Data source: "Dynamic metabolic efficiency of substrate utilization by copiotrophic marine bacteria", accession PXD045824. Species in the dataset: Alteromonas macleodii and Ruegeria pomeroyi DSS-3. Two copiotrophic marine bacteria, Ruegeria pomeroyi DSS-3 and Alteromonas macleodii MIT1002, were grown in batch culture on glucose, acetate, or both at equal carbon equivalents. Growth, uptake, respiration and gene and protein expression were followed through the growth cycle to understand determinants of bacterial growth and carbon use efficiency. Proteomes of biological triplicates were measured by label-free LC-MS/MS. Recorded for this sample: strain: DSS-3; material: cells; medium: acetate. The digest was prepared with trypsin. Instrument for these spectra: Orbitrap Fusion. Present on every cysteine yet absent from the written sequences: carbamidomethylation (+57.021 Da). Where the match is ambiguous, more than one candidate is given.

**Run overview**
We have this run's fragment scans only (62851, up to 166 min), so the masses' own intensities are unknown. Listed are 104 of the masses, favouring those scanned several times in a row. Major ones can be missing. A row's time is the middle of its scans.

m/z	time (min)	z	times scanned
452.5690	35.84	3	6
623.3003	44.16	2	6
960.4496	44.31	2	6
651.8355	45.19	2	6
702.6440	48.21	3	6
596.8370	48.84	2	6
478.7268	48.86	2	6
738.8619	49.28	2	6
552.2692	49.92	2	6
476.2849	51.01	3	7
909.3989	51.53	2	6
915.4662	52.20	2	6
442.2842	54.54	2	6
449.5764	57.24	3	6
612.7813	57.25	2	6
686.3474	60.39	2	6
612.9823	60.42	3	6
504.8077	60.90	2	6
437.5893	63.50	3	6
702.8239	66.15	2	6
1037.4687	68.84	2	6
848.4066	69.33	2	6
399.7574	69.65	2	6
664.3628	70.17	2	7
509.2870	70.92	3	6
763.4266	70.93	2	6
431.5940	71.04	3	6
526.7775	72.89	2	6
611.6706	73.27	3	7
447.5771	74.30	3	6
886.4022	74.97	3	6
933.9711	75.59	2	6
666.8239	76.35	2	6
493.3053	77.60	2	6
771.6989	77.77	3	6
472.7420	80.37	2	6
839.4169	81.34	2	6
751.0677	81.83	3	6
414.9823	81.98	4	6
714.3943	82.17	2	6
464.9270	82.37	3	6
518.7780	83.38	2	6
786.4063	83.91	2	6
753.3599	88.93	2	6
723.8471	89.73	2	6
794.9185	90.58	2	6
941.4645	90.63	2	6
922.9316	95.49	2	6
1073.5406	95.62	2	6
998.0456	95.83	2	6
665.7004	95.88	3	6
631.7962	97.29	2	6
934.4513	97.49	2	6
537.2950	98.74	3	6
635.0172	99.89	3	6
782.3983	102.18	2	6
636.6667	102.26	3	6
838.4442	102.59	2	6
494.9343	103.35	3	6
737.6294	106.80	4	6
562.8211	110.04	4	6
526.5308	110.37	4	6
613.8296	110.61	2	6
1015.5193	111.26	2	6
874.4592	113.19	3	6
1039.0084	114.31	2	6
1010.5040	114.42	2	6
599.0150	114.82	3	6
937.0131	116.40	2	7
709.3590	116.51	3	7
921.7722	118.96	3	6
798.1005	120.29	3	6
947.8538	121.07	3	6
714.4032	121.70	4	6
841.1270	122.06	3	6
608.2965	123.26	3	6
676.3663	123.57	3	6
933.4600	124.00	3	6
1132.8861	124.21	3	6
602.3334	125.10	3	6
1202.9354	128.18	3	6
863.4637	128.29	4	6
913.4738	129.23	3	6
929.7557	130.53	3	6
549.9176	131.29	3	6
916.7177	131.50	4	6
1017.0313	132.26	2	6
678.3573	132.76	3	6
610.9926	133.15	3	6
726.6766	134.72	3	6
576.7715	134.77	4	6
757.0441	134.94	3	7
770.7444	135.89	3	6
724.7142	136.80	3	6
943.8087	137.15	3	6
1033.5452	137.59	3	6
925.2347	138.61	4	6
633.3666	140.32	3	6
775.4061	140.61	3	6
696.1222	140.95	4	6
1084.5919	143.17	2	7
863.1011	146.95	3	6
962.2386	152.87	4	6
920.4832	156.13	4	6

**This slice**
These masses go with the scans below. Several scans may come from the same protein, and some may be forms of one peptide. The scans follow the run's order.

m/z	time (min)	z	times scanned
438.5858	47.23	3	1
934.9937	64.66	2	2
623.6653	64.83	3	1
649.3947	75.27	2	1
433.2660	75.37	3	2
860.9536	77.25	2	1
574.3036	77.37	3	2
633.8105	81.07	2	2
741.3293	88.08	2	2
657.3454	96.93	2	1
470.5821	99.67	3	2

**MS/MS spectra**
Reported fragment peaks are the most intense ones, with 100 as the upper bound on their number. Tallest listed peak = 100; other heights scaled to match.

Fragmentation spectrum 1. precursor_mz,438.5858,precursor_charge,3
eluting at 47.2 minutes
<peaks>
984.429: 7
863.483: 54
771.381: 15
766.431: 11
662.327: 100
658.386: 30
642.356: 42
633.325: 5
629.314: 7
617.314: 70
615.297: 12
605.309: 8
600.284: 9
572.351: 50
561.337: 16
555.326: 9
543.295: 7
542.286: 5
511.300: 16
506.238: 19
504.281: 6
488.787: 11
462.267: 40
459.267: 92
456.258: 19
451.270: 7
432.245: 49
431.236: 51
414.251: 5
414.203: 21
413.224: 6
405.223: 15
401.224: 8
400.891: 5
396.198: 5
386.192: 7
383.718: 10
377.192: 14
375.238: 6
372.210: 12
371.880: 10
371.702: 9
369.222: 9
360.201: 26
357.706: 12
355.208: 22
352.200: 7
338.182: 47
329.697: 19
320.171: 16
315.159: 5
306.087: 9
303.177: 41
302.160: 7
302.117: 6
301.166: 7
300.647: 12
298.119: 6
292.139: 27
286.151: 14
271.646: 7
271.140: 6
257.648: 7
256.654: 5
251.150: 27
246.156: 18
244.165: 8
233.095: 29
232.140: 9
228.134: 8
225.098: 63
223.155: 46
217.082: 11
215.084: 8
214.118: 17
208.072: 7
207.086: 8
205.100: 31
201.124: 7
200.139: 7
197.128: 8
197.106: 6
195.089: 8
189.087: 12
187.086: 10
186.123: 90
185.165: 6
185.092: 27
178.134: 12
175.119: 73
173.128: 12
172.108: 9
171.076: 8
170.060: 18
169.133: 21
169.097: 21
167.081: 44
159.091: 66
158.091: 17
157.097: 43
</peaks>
Potential peptides:
- ISHIPGHIVQGR (99%)
From: Proline iminopeptidase (pip, A0A850LM08)
Fragment annotation:
459.267  y4
175.119  y1
863.483  y8
572.351  y5
432.245  y8 2+
338.182  b3
303.177  b6 2+
292.139  int PGH
360.201  y3
355.208  y6 2+
158.091  y1-NH3
320.171  b3-H2O
405.223  int HIPG
173.128  a2
372.210  y10 3+ isotope
766.431  y7
488.787  y9 2+
383.718  y7 2+
371.880  y10 3+
371.702  b7 2+
555.326  y5-NH3
232.140  y2
451.270  b4
201.124  b2
400.891  y11 3+
Looks chimeric with: NVGVEAMR/2 at m/z 438.22, with b2 214.118, b3 271.140, y4 506.238, y5 605.309, y6 662.327

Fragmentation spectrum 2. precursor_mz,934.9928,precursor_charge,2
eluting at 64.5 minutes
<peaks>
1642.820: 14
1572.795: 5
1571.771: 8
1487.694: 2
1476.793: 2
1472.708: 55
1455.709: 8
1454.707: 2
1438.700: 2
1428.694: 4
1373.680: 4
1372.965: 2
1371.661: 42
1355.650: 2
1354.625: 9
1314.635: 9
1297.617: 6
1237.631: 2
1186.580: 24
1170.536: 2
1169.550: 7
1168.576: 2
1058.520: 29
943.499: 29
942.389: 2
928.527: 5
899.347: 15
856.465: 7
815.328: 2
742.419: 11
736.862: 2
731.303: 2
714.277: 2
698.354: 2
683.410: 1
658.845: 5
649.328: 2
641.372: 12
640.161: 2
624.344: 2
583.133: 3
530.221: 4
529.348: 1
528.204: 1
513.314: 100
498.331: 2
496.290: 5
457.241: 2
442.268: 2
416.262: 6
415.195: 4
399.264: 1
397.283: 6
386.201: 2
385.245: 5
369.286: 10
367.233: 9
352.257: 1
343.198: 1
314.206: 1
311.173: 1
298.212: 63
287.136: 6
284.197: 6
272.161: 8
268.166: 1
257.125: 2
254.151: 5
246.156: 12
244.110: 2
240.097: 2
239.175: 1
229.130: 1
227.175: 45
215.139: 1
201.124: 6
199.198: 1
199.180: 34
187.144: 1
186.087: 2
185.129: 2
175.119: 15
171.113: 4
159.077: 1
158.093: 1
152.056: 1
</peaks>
Potential peptides:
- IIAVTGQQDSNTQPGLAR (99%)
From: Peptidase S9 prolyl oligopeptidase catalytic domain-containing protein (SPO0344a, V5UZC2)
Fragment annotation:
513.314  y5
298.212  b3
1472.708  y14
227.175  b2
1371.661  y13
199.180  a2
943.499  y9
1058.520  y10
1186.580  y11
175.119  y1
1642.820  y16
641.372  y6
246.156  y2
742.419  y7
369.286  a4
1354.625  y13-NH3
1314.635  y12
1571.771  y15
272.161  int AVT
1169.550  y11-NH3
856.465  y8
397.283  b4
284.197  int IAV
416.262  y4
287.136  int TGQ
201.124  int VT
1297.617  y12-NH3
385.245  int IAVT
496.290  y5-NH3
254.151  int AVT-H2O
171.113  int AV
415.195  int TGQQ
1168.576  y11-H2O
185.129  int IA
186.087  int GQ
498.331  b5
624.344  y6-NH3
386.201  int VTGQ
736.862  y14 2+
1454.707  y14-H2O
257.125  int QQ
268.166  int PGL
683.410  b7
159.077  int TG
158.093  y1-NH3
229.130  y2-NH3

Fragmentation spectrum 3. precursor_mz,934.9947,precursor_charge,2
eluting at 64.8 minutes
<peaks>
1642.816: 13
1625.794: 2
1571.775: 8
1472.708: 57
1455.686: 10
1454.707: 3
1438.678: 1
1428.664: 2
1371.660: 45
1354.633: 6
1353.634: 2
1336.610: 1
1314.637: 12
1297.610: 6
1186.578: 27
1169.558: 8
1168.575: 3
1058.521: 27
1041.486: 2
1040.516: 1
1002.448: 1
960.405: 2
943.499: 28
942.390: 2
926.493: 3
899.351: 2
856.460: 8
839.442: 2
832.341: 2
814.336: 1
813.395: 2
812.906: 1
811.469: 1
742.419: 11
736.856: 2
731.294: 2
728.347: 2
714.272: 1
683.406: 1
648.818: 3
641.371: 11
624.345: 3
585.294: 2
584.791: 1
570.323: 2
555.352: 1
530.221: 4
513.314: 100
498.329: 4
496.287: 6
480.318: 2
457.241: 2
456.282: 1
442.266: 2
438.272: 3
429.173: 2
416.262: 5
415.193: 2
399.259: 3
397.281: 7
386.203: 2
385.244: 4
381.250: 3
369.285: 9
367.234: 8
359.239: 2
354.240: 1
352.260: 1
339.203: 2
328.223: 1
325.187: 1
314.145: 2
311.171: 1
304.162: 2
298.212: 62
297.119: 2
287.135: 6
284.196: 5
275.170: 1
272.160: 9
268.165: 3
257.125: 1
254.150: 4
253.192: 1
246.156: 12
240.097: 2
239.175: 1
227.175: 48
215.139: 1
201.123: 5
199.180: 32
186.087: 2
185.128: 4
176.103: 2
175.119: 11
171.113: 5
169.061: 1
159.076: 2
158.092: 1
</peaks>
Same precursor as scan 2 and at about the same time. Recurring here: that scan's y10, y11, y12, y13, y14, y14 2+, y15 and y16.
Potential peptides:
- IIAVTGQQDSNTQPGLAR (99%)
From: Peptidase S9 prolyl oligopeptidase catalytic domain-containing protein (SPO0344a, V5UZC2)
Fragment annotation:
513.314  y5
298.212  b3
1472.708  y14
227.175  b2
1371.660  y13
199.180  a2
943.499  y9
1058.521  y10
1186.578  y11
1642.816  y16
246.156  y2
1314.637  y12
641.371  y6
175.119  y1
742.419  y7
1455.686  y14-NH3
272.160  int AVT
369.285  a4
1169.558  y11-NH3
1571.775  y15
856.460  y8
397.281  b4
287.135  int TGQ
496.287  y5-NH3
1354.633  y13-NH3
1297.610  y12-NH3
284.196  int IAV
171.113  int AV
201.123  int VT
416.262  y4
385.244  int IAVT
498.329  b5
185.128  int IA
254.150  int AVT-H2O
268.165  int PGL
1168.575  y11-H2O
1454.707  y14-H2O
926.493  b9
648.818  y12-H2O 2+
624.345  y6-NH3
415.193  int TGQQ
728.347  y14-NH3 2+
480.318  b5-H2O
186.087  int GQ
386.203  int VTGQ
359.239  y3
339.203  int PGLA
1041.486  y10-NH3
1625.794  y16-NH3
159.076  int TG
314.145  int GQQ
839.442  y8-NH3
813.395  y16-NH3 2+
736.856  y14 2+
429.173  int GQQD
1040.516  y10-H2O
811.469  b8
683.406  b7
555.352  b6
257.125  int QQ
812.906  y16-H2O 2+
584.791  y11-H2O 2+
158.092  y1-NH3

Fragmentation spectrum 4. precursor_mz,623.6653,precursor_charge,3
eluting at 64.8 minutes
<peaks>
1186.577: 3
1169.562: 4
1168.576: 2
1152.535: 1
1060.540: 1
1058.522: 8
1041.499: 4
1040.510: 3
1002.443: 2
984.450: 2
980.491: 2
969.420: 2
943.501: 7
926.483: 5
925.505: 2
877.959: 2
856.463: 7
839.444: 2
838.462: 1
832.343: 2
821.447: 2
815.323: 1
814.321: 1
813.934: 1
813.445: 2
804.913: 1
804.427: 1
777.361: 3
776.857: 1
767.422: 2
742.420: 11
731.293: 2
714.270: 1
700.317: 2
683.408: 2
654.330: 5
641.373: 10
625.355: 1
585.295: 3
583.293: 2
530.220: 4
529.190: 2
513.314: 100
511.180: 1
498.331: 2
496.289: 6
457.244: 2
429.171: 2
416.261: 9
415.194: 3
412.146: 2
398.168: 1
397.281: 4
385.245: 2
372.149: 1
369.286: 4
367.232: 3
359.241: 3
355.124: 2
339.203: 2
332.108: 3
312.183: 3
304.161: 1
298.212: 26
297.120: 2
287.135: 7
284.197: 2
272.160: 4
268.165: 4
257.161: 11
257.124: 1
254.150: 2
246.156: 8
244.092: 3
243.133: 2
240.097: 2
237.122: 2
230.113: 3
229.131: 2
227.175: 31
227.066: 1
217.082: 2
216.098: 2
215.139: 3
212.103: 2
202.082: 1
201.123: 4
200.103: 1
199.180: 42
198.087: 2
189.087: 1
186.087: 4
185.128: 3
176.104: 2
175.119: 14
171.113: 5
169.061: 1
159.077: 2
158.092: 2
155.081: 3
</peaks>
Same neutral mass as scan 3, in a different charge state and at about the same time. Shared peaks include scan 3's y4, y5, y6, y7, y8, y9, y10 and y11.
Potential peptides:
- IIAVTGQQDSNTQPGLAR (99%)
From: Peptidase S9 prolyl oligopeptidase catalytic domain-containing protein (SPO0344a, V5UZC2)
Fragment annotation:
513.314  y5
199.180  a2
227.175  b2
298.212  b3
175.119  y1
742.420  y7
257.161  y5 2+
641.373  y6
416.261  y4
246.156  y2
1058.522  y10
943.501  y9
856.463  y8
287.135  int TGQ
496.289  y5-NH3
171.113  int AV
186.087  int GQ
369.286  a4
1169.562  y11-NH3
268.165  int PGL
397.281  b4
272.160  int AVT
201.123  int VT
1041.499  y10-NH3
230.113  int TQ
155.081  int PG
1186.577  y11
359.241  y3
185.128  int IA
1040.510  y10-H2O
244.092  int QD
415.194  int TGQQ
498.331  b5
159.077  int TG
839.444  y8-NH3
284.197  int IAV
339.203  int PGLA
1168.576  y11-H2O
385.245  int IAVT
216.098  int NT
212.103  int TQ-H2O
158.092  y1-NH3
229.131  y2-NH3
429.171  int GQQD
198.087  int NT-H2O
683.408  b7
254.150  int AVT-H2O
257.124  int QQ
202.082  int SN
372.149  int QQD

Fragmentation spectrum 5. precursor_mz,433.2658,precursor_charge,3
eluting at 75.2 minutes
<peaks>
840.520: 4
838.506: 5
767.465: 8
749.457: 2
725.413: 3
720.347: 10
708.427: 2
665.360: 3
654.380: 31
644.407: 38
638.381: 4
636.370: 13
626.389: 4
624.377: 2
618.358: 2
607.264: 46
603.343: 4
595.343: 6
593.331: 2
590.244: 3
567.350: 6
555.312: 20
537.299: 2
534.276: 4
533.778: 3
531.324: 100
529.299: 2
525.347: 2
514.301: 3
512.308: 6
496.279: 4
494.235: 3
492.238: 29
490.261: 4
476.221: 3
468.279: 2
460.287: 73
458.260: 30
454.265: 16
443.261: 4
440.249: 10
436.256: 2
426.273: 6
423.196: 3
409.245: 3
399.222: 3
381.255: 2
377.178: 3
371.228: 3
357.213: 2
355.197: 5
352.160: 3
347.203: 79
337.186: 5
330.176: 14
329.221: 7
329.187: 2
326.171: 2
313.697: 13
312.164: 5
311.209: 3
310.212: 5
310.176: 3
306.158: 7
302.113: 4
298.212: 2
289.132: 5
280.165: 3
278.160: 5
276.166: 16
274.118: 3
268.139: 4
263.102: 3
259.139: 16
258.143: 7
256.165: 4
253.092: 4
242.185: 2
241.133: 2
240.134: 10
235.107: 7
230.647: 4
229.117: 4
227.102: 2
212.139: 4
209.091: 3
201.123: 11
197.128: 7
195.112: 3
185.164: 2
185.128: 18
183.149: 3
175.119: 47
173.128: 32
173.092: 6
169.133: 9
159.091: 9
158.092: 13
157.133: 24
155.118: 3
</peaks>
Potential peptides:
- SLKEPVLAIATR (99%)
From: Peptidase S9 prolyl oligopeptidase catalytic domain-containing protein (SPO0344a, V5UZC2)
Fragment annotation:
531.324  y5
347.203  y3
460.287  y4
175.119  y1
644.407  y6
173.128  a2
654.380  b6
458.260  b4
157.133  int LA-CO
555.312  b5
185.128  int LA
259.139  y2-NH3
276.166  y2
454.265  int KEPV
330.176  y3-NH3
636.370  b6-H2O
158.092  y1-NH3
201.123  b2
240.134  int KE-H2O
440.249  b4-H2O
169.133  int PV-CO
767.465  b7
197.128  int PV
258.143  int KE
329.221  b3
173.092  int AT
278.160  b5 2+
838.506  b8
310.212  int PVL
337.186  int KEP-H2O
355.197  int KEP
626.389  a6
230.647  y4 2+
256.165  int AIA
443.261  y4-NH3
371.228  int LKE
209.091  int EP-H2O
311.209  b3-H2O
514.301  y5-NH3
357.213  int AIAT
537.299  b5-H2O
242.185  int LK
298.212  int LAI
227.102  int EP
749.457  b7-H2O
326.171  int EPV
468.279  int LKEP

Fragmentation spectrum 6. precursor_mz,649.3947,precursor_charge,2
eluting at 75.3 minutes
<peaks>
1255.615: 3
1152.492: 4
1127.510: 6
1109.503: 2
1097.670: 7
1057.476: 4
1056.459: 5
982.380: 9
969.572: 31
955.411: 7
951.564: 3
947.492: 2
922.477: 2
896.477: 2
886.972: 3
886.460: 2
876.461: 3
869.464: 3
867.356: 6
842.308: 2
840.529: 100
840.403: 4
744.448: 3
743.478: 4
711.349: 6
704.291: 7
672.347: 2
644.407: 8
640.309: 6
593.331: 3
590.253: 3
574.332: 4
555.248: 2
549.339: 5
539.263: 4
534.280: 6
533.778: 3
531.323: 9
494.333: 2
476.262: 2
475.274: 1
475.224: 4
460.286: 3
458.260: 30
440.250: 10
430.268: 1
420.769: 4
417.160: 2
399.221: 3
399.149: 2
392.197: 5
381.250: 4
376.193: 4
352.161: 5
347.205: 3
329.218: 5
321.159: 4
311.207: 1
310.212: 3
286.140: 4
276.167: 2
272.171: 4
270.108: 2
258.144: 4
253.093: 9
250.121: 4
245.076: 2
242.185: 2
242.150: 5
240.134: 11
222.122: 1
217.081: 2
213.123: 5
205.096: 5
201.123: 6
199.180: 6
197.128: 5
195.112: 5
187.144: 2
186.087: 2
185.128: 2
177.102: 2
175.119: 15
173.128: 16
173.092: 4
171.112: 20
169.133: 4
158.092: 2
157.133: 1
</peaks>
The same neutral mass as scan 5, at another charge and at about the same time. Shared peaks include that scan's b3, b4, y1, y2, y3, y4, y5 and y6.
Potential peptides:
- SLKEPVLAIATR (99%)
From: Peptidase S9 prolyl oligopeptidase catalytic domain-containing protein (SPO0344a, V5UZC2)
Fragment annotation:
840.529  y8
969.572  y9
458.260  b4
173.128  a2
175.119  y1
240.134  int KE-H2O
440.250  b4-H2O
531.323  y5
644.407  y6
1097.670  y10
201.123  b2
197.128  int PV
549.339  y10 2+
329.218  b3
169.133  int PV-CO
381.250  int PVLA
420.769  y8 2+
743.478  y7
173.092  int AT
258.144  int KE
951.564  y9-H2O
347.205  y3
460.286  y4
310.212  int PVL
158.092  y1-NH3
242.185  int LK
276.167  y2
494.333  int PVLAI
185.128  int LA
311.207  b3-H2O
430.268  a4
157.133  int LA-CO

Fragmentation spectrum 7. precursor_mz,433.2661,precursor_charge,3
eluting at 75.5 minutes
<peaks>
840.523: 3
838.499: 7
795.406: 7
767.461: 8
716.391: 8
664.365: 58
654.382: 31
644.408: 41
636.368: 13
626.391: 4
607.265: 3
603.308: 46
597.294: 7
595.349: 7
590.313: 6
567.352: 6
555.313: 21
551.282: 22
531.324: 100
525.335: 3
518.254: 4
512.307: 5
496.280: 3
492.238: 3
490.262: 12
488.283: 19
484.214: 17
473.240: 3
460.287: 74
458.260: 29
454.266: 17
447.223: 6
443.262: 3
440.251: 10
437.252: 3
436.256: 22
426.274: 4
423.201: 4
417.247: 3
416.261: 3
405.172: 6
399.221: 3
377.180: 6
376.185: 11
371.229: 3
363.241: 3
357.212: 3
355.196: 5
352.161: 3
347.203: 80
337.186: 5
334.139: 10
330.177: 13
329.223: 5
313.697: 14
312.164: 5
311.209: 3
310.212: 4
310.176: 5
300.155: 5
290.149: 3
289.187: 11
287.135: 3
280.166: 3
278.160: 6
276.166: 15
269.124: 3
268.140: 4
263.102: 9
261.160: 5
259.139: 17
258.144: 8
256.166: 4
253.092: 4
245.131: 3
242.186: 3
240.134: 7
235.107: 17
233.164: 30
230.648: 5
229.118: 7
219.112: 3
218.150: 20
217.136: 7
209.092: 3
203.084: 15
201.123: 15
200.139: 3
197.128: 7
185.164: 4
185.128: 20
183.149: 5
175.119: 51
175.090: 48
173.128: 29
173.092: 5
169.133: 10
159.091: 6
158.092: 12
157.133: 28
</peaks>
Same precursor as scan 5 and at about the same time. Recurring here: that scan's b8, y1, y2, y3, y4, y4 2+, y5 and y6.
Potential peptides:
- SLKEPVLAIATR (99%)
From: Peptidase S9 prolyl oligopeptidase catalytic domain-containing protein (SPO0344a, V5UZC2)
Fragment annotation:
531.324  y5
347.203  y3
460.287  y4
175.119  y1
644.408  y6
654.382  b6
173.128  a2
458.260  b4
157.133  int LA-CO
555.313  b5
185.128  int LA
454.266  int KEPV
259.139  y2-NH3
276.166  y2
201.123  b2
330.177  y3-NH3
636.368  b6-H2O
158.092  y1-NH3
169.133  int PV-CO
440.251  b4-H2O
767.461  b7
258.144  int KE
838.499  b8
240.134  int KE-H2O
197.128  int PV
278.160  b5 2+
173.092  int AT
337.186  int KEP-H2O
355.196  int KEP
230.648  y4 2+
256.166  int AIA
626.391  y6-H2O
310.212  int PVL
363.241  y7-H2O 2+
311.209  b3-H2O
840.523  y8
357.212  int AIAT
371.229  int LKE
242.186  int LK
443.262  y4-NH3
Looks chimeric with: AMLDFAAK/2 at m/z 433.73, with b2 203.084, y2 218.150, y3 289.187, y4 436.256, y5 551.282, y6 664.365, y7 795.406

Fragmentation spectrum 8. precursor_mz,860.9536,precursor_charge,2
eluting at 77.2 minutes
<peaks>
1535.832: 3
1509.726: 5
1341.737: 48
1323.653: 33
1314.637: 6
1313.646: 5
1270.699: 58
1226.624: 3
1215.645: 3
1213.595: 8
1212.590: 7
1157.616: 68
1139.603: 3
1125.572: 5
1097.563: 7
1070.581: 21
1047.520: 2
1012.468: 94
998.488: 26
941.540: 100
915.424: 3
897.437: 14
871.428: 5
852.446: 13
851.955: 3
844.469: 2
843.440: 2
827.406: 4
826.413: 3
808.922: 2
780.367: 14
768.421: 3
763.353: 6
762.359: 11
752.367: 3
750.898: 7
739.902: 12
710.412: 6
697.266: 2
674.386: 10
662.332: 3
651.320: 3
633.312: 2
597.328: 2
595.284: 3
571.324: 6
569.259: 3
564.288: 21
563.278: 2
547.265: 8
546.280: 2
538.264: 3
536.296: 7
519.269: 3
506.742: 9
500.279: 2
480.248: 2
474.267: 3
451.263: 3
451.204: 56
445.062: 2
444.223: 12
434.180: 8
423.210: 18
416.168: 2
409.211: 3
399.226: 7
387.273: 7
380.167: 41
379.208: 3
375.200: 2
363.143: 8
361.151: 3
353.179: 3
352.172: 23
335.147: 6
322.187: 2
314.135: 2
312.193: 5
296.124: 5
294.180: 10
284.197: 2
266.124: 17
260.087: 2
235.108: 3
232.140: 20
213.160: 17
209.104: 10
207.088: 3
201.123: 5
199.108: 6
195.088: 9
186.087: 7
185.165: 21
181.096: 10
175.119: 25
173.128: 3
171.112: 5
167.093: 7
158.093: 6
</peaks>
Potential peptides:
- NAGHALSEPGISAELVR (99%)
From: Proline iminopeptidase (pip, A0A850LM08)
Fragment annotation:
941.540  y9
1157.616  y11
1270.699  y12
451.204  b5
1341.737  y13
380.167  b4
175.119  y1
352.172  a4
1070.581  y10
564.288  b6
423.210  a5
266.124  int AGH
780.367  b8
852.446  precursor-NH3 2+
739.902  y14 2+
762.359  b8-H2O
209.104  int HA
674.386  y6
195.088  int GH
434.180  b5-NH3
363.143  b4-NH3
547.265  b6-NH3
186.087  b2
167.093  int GH-CO
536.296  a6
387.273  y3
158.093  a2
296.124  int SEP-H2O
201.123  int LS
171.112  int GI
851.955  precursor-H2O 2+
379.208  int GHAL
651.320  b7
1139.603  y11-H2O
1535.832  y15
752.367  a8
173.128  int LS-CO
633.312  b7-H2O
314.135  int SEP
1047.520  b11
546.280  b6-H2O
322.187  int HAL
Looks chimeric with: LVADPTLPGGEVEPDGR/2 at m/z 861.44, with b2 213.160, y2 232.140, b3 284.197, b4 399.226, y4 444.223, b6 597.328, b7 710.412, y10 1012.468, y13 1323.653, y15 1509.726

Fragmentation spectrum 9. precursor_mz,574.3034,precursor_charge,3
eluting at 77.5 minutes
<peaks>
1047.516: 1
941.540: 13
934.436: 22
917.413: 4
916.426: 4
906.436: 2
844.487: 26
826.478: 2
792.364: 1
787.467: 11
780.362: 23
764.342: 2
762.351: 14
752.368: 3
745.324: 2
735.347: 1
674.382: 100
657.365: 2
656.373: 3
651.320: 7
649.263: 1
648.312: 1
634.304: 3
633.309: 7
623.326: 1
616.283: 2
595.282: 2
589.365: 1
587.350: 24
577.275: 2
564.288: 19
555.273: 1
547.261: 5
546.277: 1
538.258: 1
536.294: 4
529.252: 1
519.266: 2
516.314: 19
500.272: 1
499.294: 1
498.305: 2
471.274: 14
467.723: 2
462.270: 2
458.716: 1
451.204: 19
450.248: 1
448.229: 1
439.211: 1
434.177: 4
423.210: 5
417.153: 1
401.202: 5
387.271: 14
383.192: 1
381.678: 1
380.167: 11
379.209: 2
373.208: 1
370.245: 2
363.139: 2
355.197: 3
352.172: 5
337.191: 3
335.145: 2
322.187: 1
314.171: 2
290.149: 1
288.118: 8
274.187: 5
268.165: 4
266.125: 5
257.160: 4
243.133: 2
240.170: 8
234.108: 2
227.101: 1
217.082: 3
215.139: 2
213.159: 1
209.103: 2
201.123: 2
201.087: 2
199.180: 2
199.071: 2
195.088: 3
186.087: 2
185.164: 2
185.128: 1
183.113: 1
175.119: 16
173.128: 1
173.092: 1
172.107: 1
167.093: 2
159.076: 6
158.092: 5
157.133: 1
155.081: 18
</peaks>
The same neutral mass as scan 8, at another charge and at about the same time. The peaks in common include scan 8's b6, b7, b8, b11, y1, y3, y6 and y9.
Potential peptides:
- NAGHALSEPGISAELVR (99%)
From: Proline iminopeptidase (pip, A0A850LM08)
Fragment annotation:
674.382  y6
844.487  y8
587.350  y5
780.362  b8
934.436  b10
451.204  b5
516.314  y4
564.288  b6
155.081  int PG
175.119  y1
762.351  b8-H2O
471.274  y9 2+
387.271  y3
941.540  y9
787.467  y7
380.167  b4
288.118  int SAE
651.320  b7
633.309  b7-H2O
159.076  int SA
423.210  a5
352.172  a4
274.187  y2
401.202  int ALSE
158.092  a2
266.125  int AGH
547.261  b6-NH3
916.426  b10-H2O
268.165  int PGI
536.294  a6
257.160  y2-NH3
917.413  b10-NH3
434.177  b5-NH3
355.197  int PGIS
656.373  y6-H2O
217.082  int SE
195.088  int GH
752.368  a8
186.087  b2
199.071  int SE-H2O
201.123  int LS
370.245  y3-NH3
201.087  int AE
185.164  int LV-CO
906.436  a10
167.093  int GH-CO
363.139  b4-NH3
462.270  y9-H2O 2+
498.305  y4-H2O
467.723  b10 2+
314.171  int AEL
826.478  y8-H2O
379.209  int GHAL
243.133  int EL
215.139  int EL-CO
209.103  int HA
157.133  int AL-CO
185.128  int AL
381.678  b8-H2O 2+
439.211  b9 2+
1047.516  b11
458.716  b10-H2O 2+
227.101  int EP
546.277  b6-H2O
213.159  int LV
173.128  int LS-CO
183.113  int LS-H2O
173.092  int AE-CO
322.187  int HAL
623.326  a7
555.273  int PGISAE

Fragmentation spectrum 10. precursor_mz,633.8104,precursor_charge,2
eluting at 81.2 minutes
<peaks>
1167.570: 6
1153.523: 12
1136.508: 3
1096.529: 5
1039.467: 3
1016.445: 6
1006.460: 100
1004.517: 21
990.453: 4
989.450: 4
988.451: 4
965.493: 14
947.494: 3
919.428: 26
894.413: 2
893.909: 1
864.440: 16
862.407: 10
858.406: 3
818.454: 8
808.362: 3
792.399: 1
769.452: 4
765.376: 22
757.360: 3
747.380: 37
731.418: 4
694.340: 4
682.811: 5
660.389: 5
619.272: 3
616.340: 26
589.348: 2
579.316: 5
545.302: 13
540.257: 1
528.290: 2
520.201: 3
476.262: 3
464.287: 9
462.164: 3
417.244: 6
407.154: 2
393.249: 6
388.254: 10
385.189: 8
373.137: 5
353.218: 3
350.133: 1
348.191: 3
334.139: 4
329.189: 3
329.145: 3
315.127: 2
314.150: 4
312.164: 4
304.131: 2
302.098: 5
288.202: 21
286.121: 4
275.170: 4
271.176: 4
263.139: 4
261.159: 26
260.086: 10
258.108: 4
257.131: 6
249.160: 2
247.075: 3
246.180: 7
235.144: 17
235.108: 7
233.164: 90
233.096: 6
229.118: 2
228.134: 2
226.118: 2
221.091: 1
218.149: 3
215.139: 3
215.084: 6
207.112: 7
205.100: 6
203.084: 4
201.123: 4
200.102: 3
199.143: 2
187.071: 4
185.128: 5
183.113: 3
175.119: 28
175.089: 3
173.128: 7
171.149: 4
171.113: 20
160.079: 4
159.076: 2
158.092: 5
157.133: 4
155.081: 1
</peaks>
Potential peptides:
- LFSGDMAQEIR (99%)
From: Proline iminopeptidase (pip, A0A850LM08)
Fragment annotation:
1006.460  y9
233.164  a2
747.380  y6
175.119  y1
261.159  b2
616.340  y5
919.428  y8
288.202  y2
545.302  y4
1153.523  y10
260.086  int SGD
862.407  y7
207.112  int FS-CO
235.108  int FS
417.244  y3
158.092  y1-NH3
271.176  y2-NH3
203.084  int MA
990.453  y9-H2O 2nd isotope
989.450  y9-H2O isotope
258.108  int QE
988.451  y9-H2O
329.145  int AQE
175.089  int MA-CO
247.075  int DM
1136.508  y10-NH3
200.102  int AQ
348.191  b3
407.154  int FSGD
Looks chimeric with: VYGESAALFGPR/2 at m/z 633.83, with b2 263.139, y4 476.262, y5 589.348, y7 731.418, y8 818.454, y9 947.494, y10 1004.517, y11 1167.570

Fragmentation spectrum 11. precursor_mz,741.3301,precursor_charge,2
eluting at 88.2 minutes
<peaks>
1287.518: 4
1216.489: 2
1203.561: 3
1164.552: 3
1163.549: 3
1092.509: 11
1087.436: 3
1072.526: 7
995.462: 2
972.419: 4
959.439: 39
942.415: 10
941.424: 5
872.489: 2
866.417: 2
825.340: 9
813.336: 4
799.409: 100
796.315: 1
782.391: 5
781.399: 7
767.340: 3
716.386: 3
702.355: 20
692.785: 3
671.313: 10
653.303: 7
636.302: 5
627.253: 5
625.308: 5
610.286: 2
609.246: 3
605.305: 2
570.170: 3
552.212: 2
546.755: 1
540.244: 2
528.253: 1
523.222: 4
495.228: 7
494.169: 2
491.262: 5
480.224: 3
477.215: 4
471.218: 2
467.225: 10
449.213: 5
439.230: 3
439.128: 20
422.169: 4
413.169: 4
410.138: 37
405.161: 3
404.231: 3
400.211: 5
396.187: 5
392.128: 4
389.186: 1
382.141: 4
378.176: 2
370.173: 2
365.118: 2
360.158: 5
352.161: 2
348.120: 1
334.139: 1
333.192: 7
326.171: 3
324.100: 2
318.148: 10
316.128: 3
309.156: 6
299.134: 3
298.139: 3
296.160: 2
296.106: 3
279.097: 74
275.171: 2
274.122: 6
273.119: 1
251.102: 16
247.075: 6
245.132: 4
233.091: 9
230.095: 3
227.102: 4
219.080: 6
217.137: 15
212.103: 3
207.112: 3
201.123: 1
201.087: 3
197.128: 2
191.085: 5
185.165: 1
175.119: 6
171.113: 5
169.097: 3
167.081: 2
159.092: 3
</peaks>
Potential peptides:
- YDMICPPNSAWK (99%)
From: Proline iminopeptidase (pip, A0A850LM08)
Fragment annotation:
799.409  y7
279.097  b2
959.439  y8
410.138  b3
702.355  y6
251.102  a2
217.137  int MI-CO
942.415  y8-NH3
467.225  int PPNSA
781.399  y7-H2O
333.192  y2
1072.526  y9
495.228  a4
653.303  int PPNSAW
219.080  int DM-CO
274.122  int IC
247.075  int DM
309.156  int PPN
400.211  y7 2+
941.424  y8-H2O
360.158  int DMI
491.262  y4
396.187  int PPNS
245.132  int MI
523.222  b4
382.141  a3
392.128  b3-H2O
159.092  imm W
405.161  int MIC
1203.561  y10
404.231  y3
480.224  y8 2+
212.103  int PN
299.134  int PNS
605.305  y5
471.218  y8-H2O 2+
370.173  int PNSA
273.119  int NSA
528.253  y9-NH3 2+

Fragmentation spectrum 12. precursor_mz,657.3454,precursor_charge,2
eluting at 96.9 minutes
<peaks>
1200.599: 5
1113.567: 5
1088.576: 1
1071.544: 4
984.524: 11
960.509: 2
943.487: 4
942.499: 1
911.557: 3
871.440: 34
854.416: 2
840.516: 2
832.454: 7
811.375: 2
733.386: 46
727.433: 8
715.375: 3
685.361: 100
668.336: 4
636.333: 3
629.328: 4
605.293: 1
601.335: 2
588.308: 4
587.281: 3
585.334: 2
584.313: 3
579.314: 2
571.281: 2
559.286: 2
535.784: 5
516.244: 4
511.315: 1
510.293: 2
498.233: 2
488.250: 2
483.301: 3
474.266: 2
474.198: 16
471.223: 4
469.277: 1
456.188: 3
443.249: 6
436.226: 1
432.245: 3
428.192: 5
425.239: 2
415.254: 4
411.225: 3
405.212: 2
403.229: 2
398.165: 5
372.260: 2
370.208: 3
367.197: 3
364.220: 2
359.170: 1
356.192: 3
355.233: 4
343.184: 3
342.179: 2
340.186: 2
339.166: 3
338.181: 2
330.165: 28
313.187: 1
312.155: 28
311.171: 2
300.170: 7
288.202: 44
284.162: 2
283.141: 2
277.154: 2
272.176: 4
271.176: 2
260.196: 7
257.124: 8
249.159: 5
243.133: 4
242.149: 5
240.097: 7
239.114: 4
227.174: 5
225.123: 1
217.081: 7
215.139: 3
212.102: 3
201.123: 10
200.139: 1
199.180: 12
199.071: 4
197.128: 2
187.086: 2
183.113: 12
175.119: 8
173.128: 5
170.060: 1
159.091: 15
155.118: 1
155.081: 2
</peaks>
Potential peptides:
- LSELWPNADLR (99%)
From: Proline iminopeptidase (pip, A0A850LM08)
Fragment annotation:
685.361  y6
288.202  y2
871.440  y7
312.155  b3-H2O
330.165  b3
159.091  imm W
183.113  b2-H2O
984.524  y8
201.123  b2
175.119  y1
217.081  int SE
300.170  int LW
443.249  b4
173.128  a2
1113.567  y9
1200.599  y10
398.165  int PNAD
272.176  int LW-CO
516.244  int SELW
668.336  y6-NH3
629.328  b5
588.308  y5
199.071  int SE-H2O
243.133  int EL
415.254  a4
343.184  y6 2+
215.139  int EL-CO
212.102  int PN
601.335  a5
425.239  b4-H2O
283.141  int PNA
854.416  y7-NH3
271.176  y2-NH3
571.281  y5-NH3
474.266  y4
403.229  y3
225.123  int EL-H2O
436.226  y7 2+
Looks chimeric with: LLQQVPGFGDIK/2 at m/z 657.87, with b2 227.174, y2 260.196, b3 355.233, y4 432.245, y5 579.314, y6 636.333, y7 733.386, y8 832.454, y9 960.509, y10 1088.576

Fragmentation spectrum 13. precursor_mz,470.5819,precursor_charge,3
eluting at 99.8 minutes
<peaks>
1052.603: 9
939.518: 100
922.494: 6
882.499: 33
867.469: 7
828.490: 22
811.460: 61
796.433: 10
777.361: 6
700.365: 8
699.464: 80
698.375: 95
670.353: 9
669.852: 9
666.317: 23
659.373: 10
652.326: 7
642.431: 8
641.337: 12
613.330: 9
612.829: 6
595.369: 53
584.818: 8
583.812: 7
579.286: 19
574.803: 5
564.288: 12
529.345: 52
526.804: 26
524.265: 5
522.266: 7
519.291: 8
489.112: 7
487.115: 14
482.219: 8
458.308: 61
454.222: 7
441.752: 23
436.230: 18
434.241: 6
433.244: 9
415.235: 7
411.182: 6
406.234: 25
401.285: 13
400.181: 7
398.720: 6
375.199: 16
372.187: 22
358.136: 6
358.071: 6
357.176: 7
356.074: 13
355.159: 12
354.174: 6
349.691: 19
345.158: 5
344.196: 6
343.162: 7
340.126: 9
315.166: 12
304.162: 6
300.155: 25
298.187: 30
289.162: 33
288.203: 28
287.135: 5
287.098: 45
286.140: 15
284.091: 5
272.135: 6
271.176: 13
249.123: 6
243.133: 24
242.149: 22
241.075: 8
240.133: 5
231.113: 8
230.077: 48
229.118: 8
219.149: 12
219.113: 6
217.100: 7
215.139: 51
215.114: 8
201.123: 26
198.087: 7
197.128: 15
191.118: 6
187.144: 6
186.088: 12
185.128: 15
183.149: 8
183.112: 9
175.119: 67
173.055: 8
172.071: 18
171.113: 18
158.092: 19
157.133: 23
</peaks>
Potential peptides: none found

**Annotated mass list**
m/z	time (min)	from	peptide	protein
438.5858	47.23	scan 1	ISHIPGHIVQGR	pip
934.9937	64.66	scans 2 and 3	IIAVTGQQDSNTQPGLAR	Peptidase S9 prolyl oligopeptidase catalytic domain-containing protein (V5UZC2)
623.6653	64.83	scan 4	IIAVTGQQDSNTQPGLAR	Peptidase S9 prolyl oligopeptidase catalytic domain-containing protein (V5UZC2)
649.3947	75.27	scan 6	SLKEPVLAIATR	Peptidase S9 prolyl oligopeptidase catalytic domain-containing protein (V5UZC2)
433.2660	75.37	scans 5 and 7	SLKEPVLAIATR	Peptidase S9 prolyl oligopeptidase catalytic domain-containing protein (V5UZC2)
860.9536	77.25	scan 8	NAGHALSEPGISAELVR	pip
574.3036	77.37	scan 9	NAGHALSEPGISAELVR	pip
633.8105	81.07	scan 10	LFSGDMAQEIR	pip
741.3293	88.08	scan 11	YDMICPPNSAWK	pip
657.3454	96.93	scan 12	LSELWPNADLR	pip
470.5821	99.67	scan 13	unlabelled	-

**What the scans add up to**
- Scans 1, 8, 9, 10, 11 and 12: 5 peptides of Proline iminopeptidase (pip, A0A850LM08). These scans cover residues 192-202, 261-295 and 299-315 of its 326 residues.
- Scans 2, 3, 4, 5, 6 and 7: 2 peptides of Peptidase S9 prolyl oligopeptidase catalytic domain-containing protein (SPO0344a, V5UZC2). These scans cover residues 161-178 and 205-216 of its 220 residues.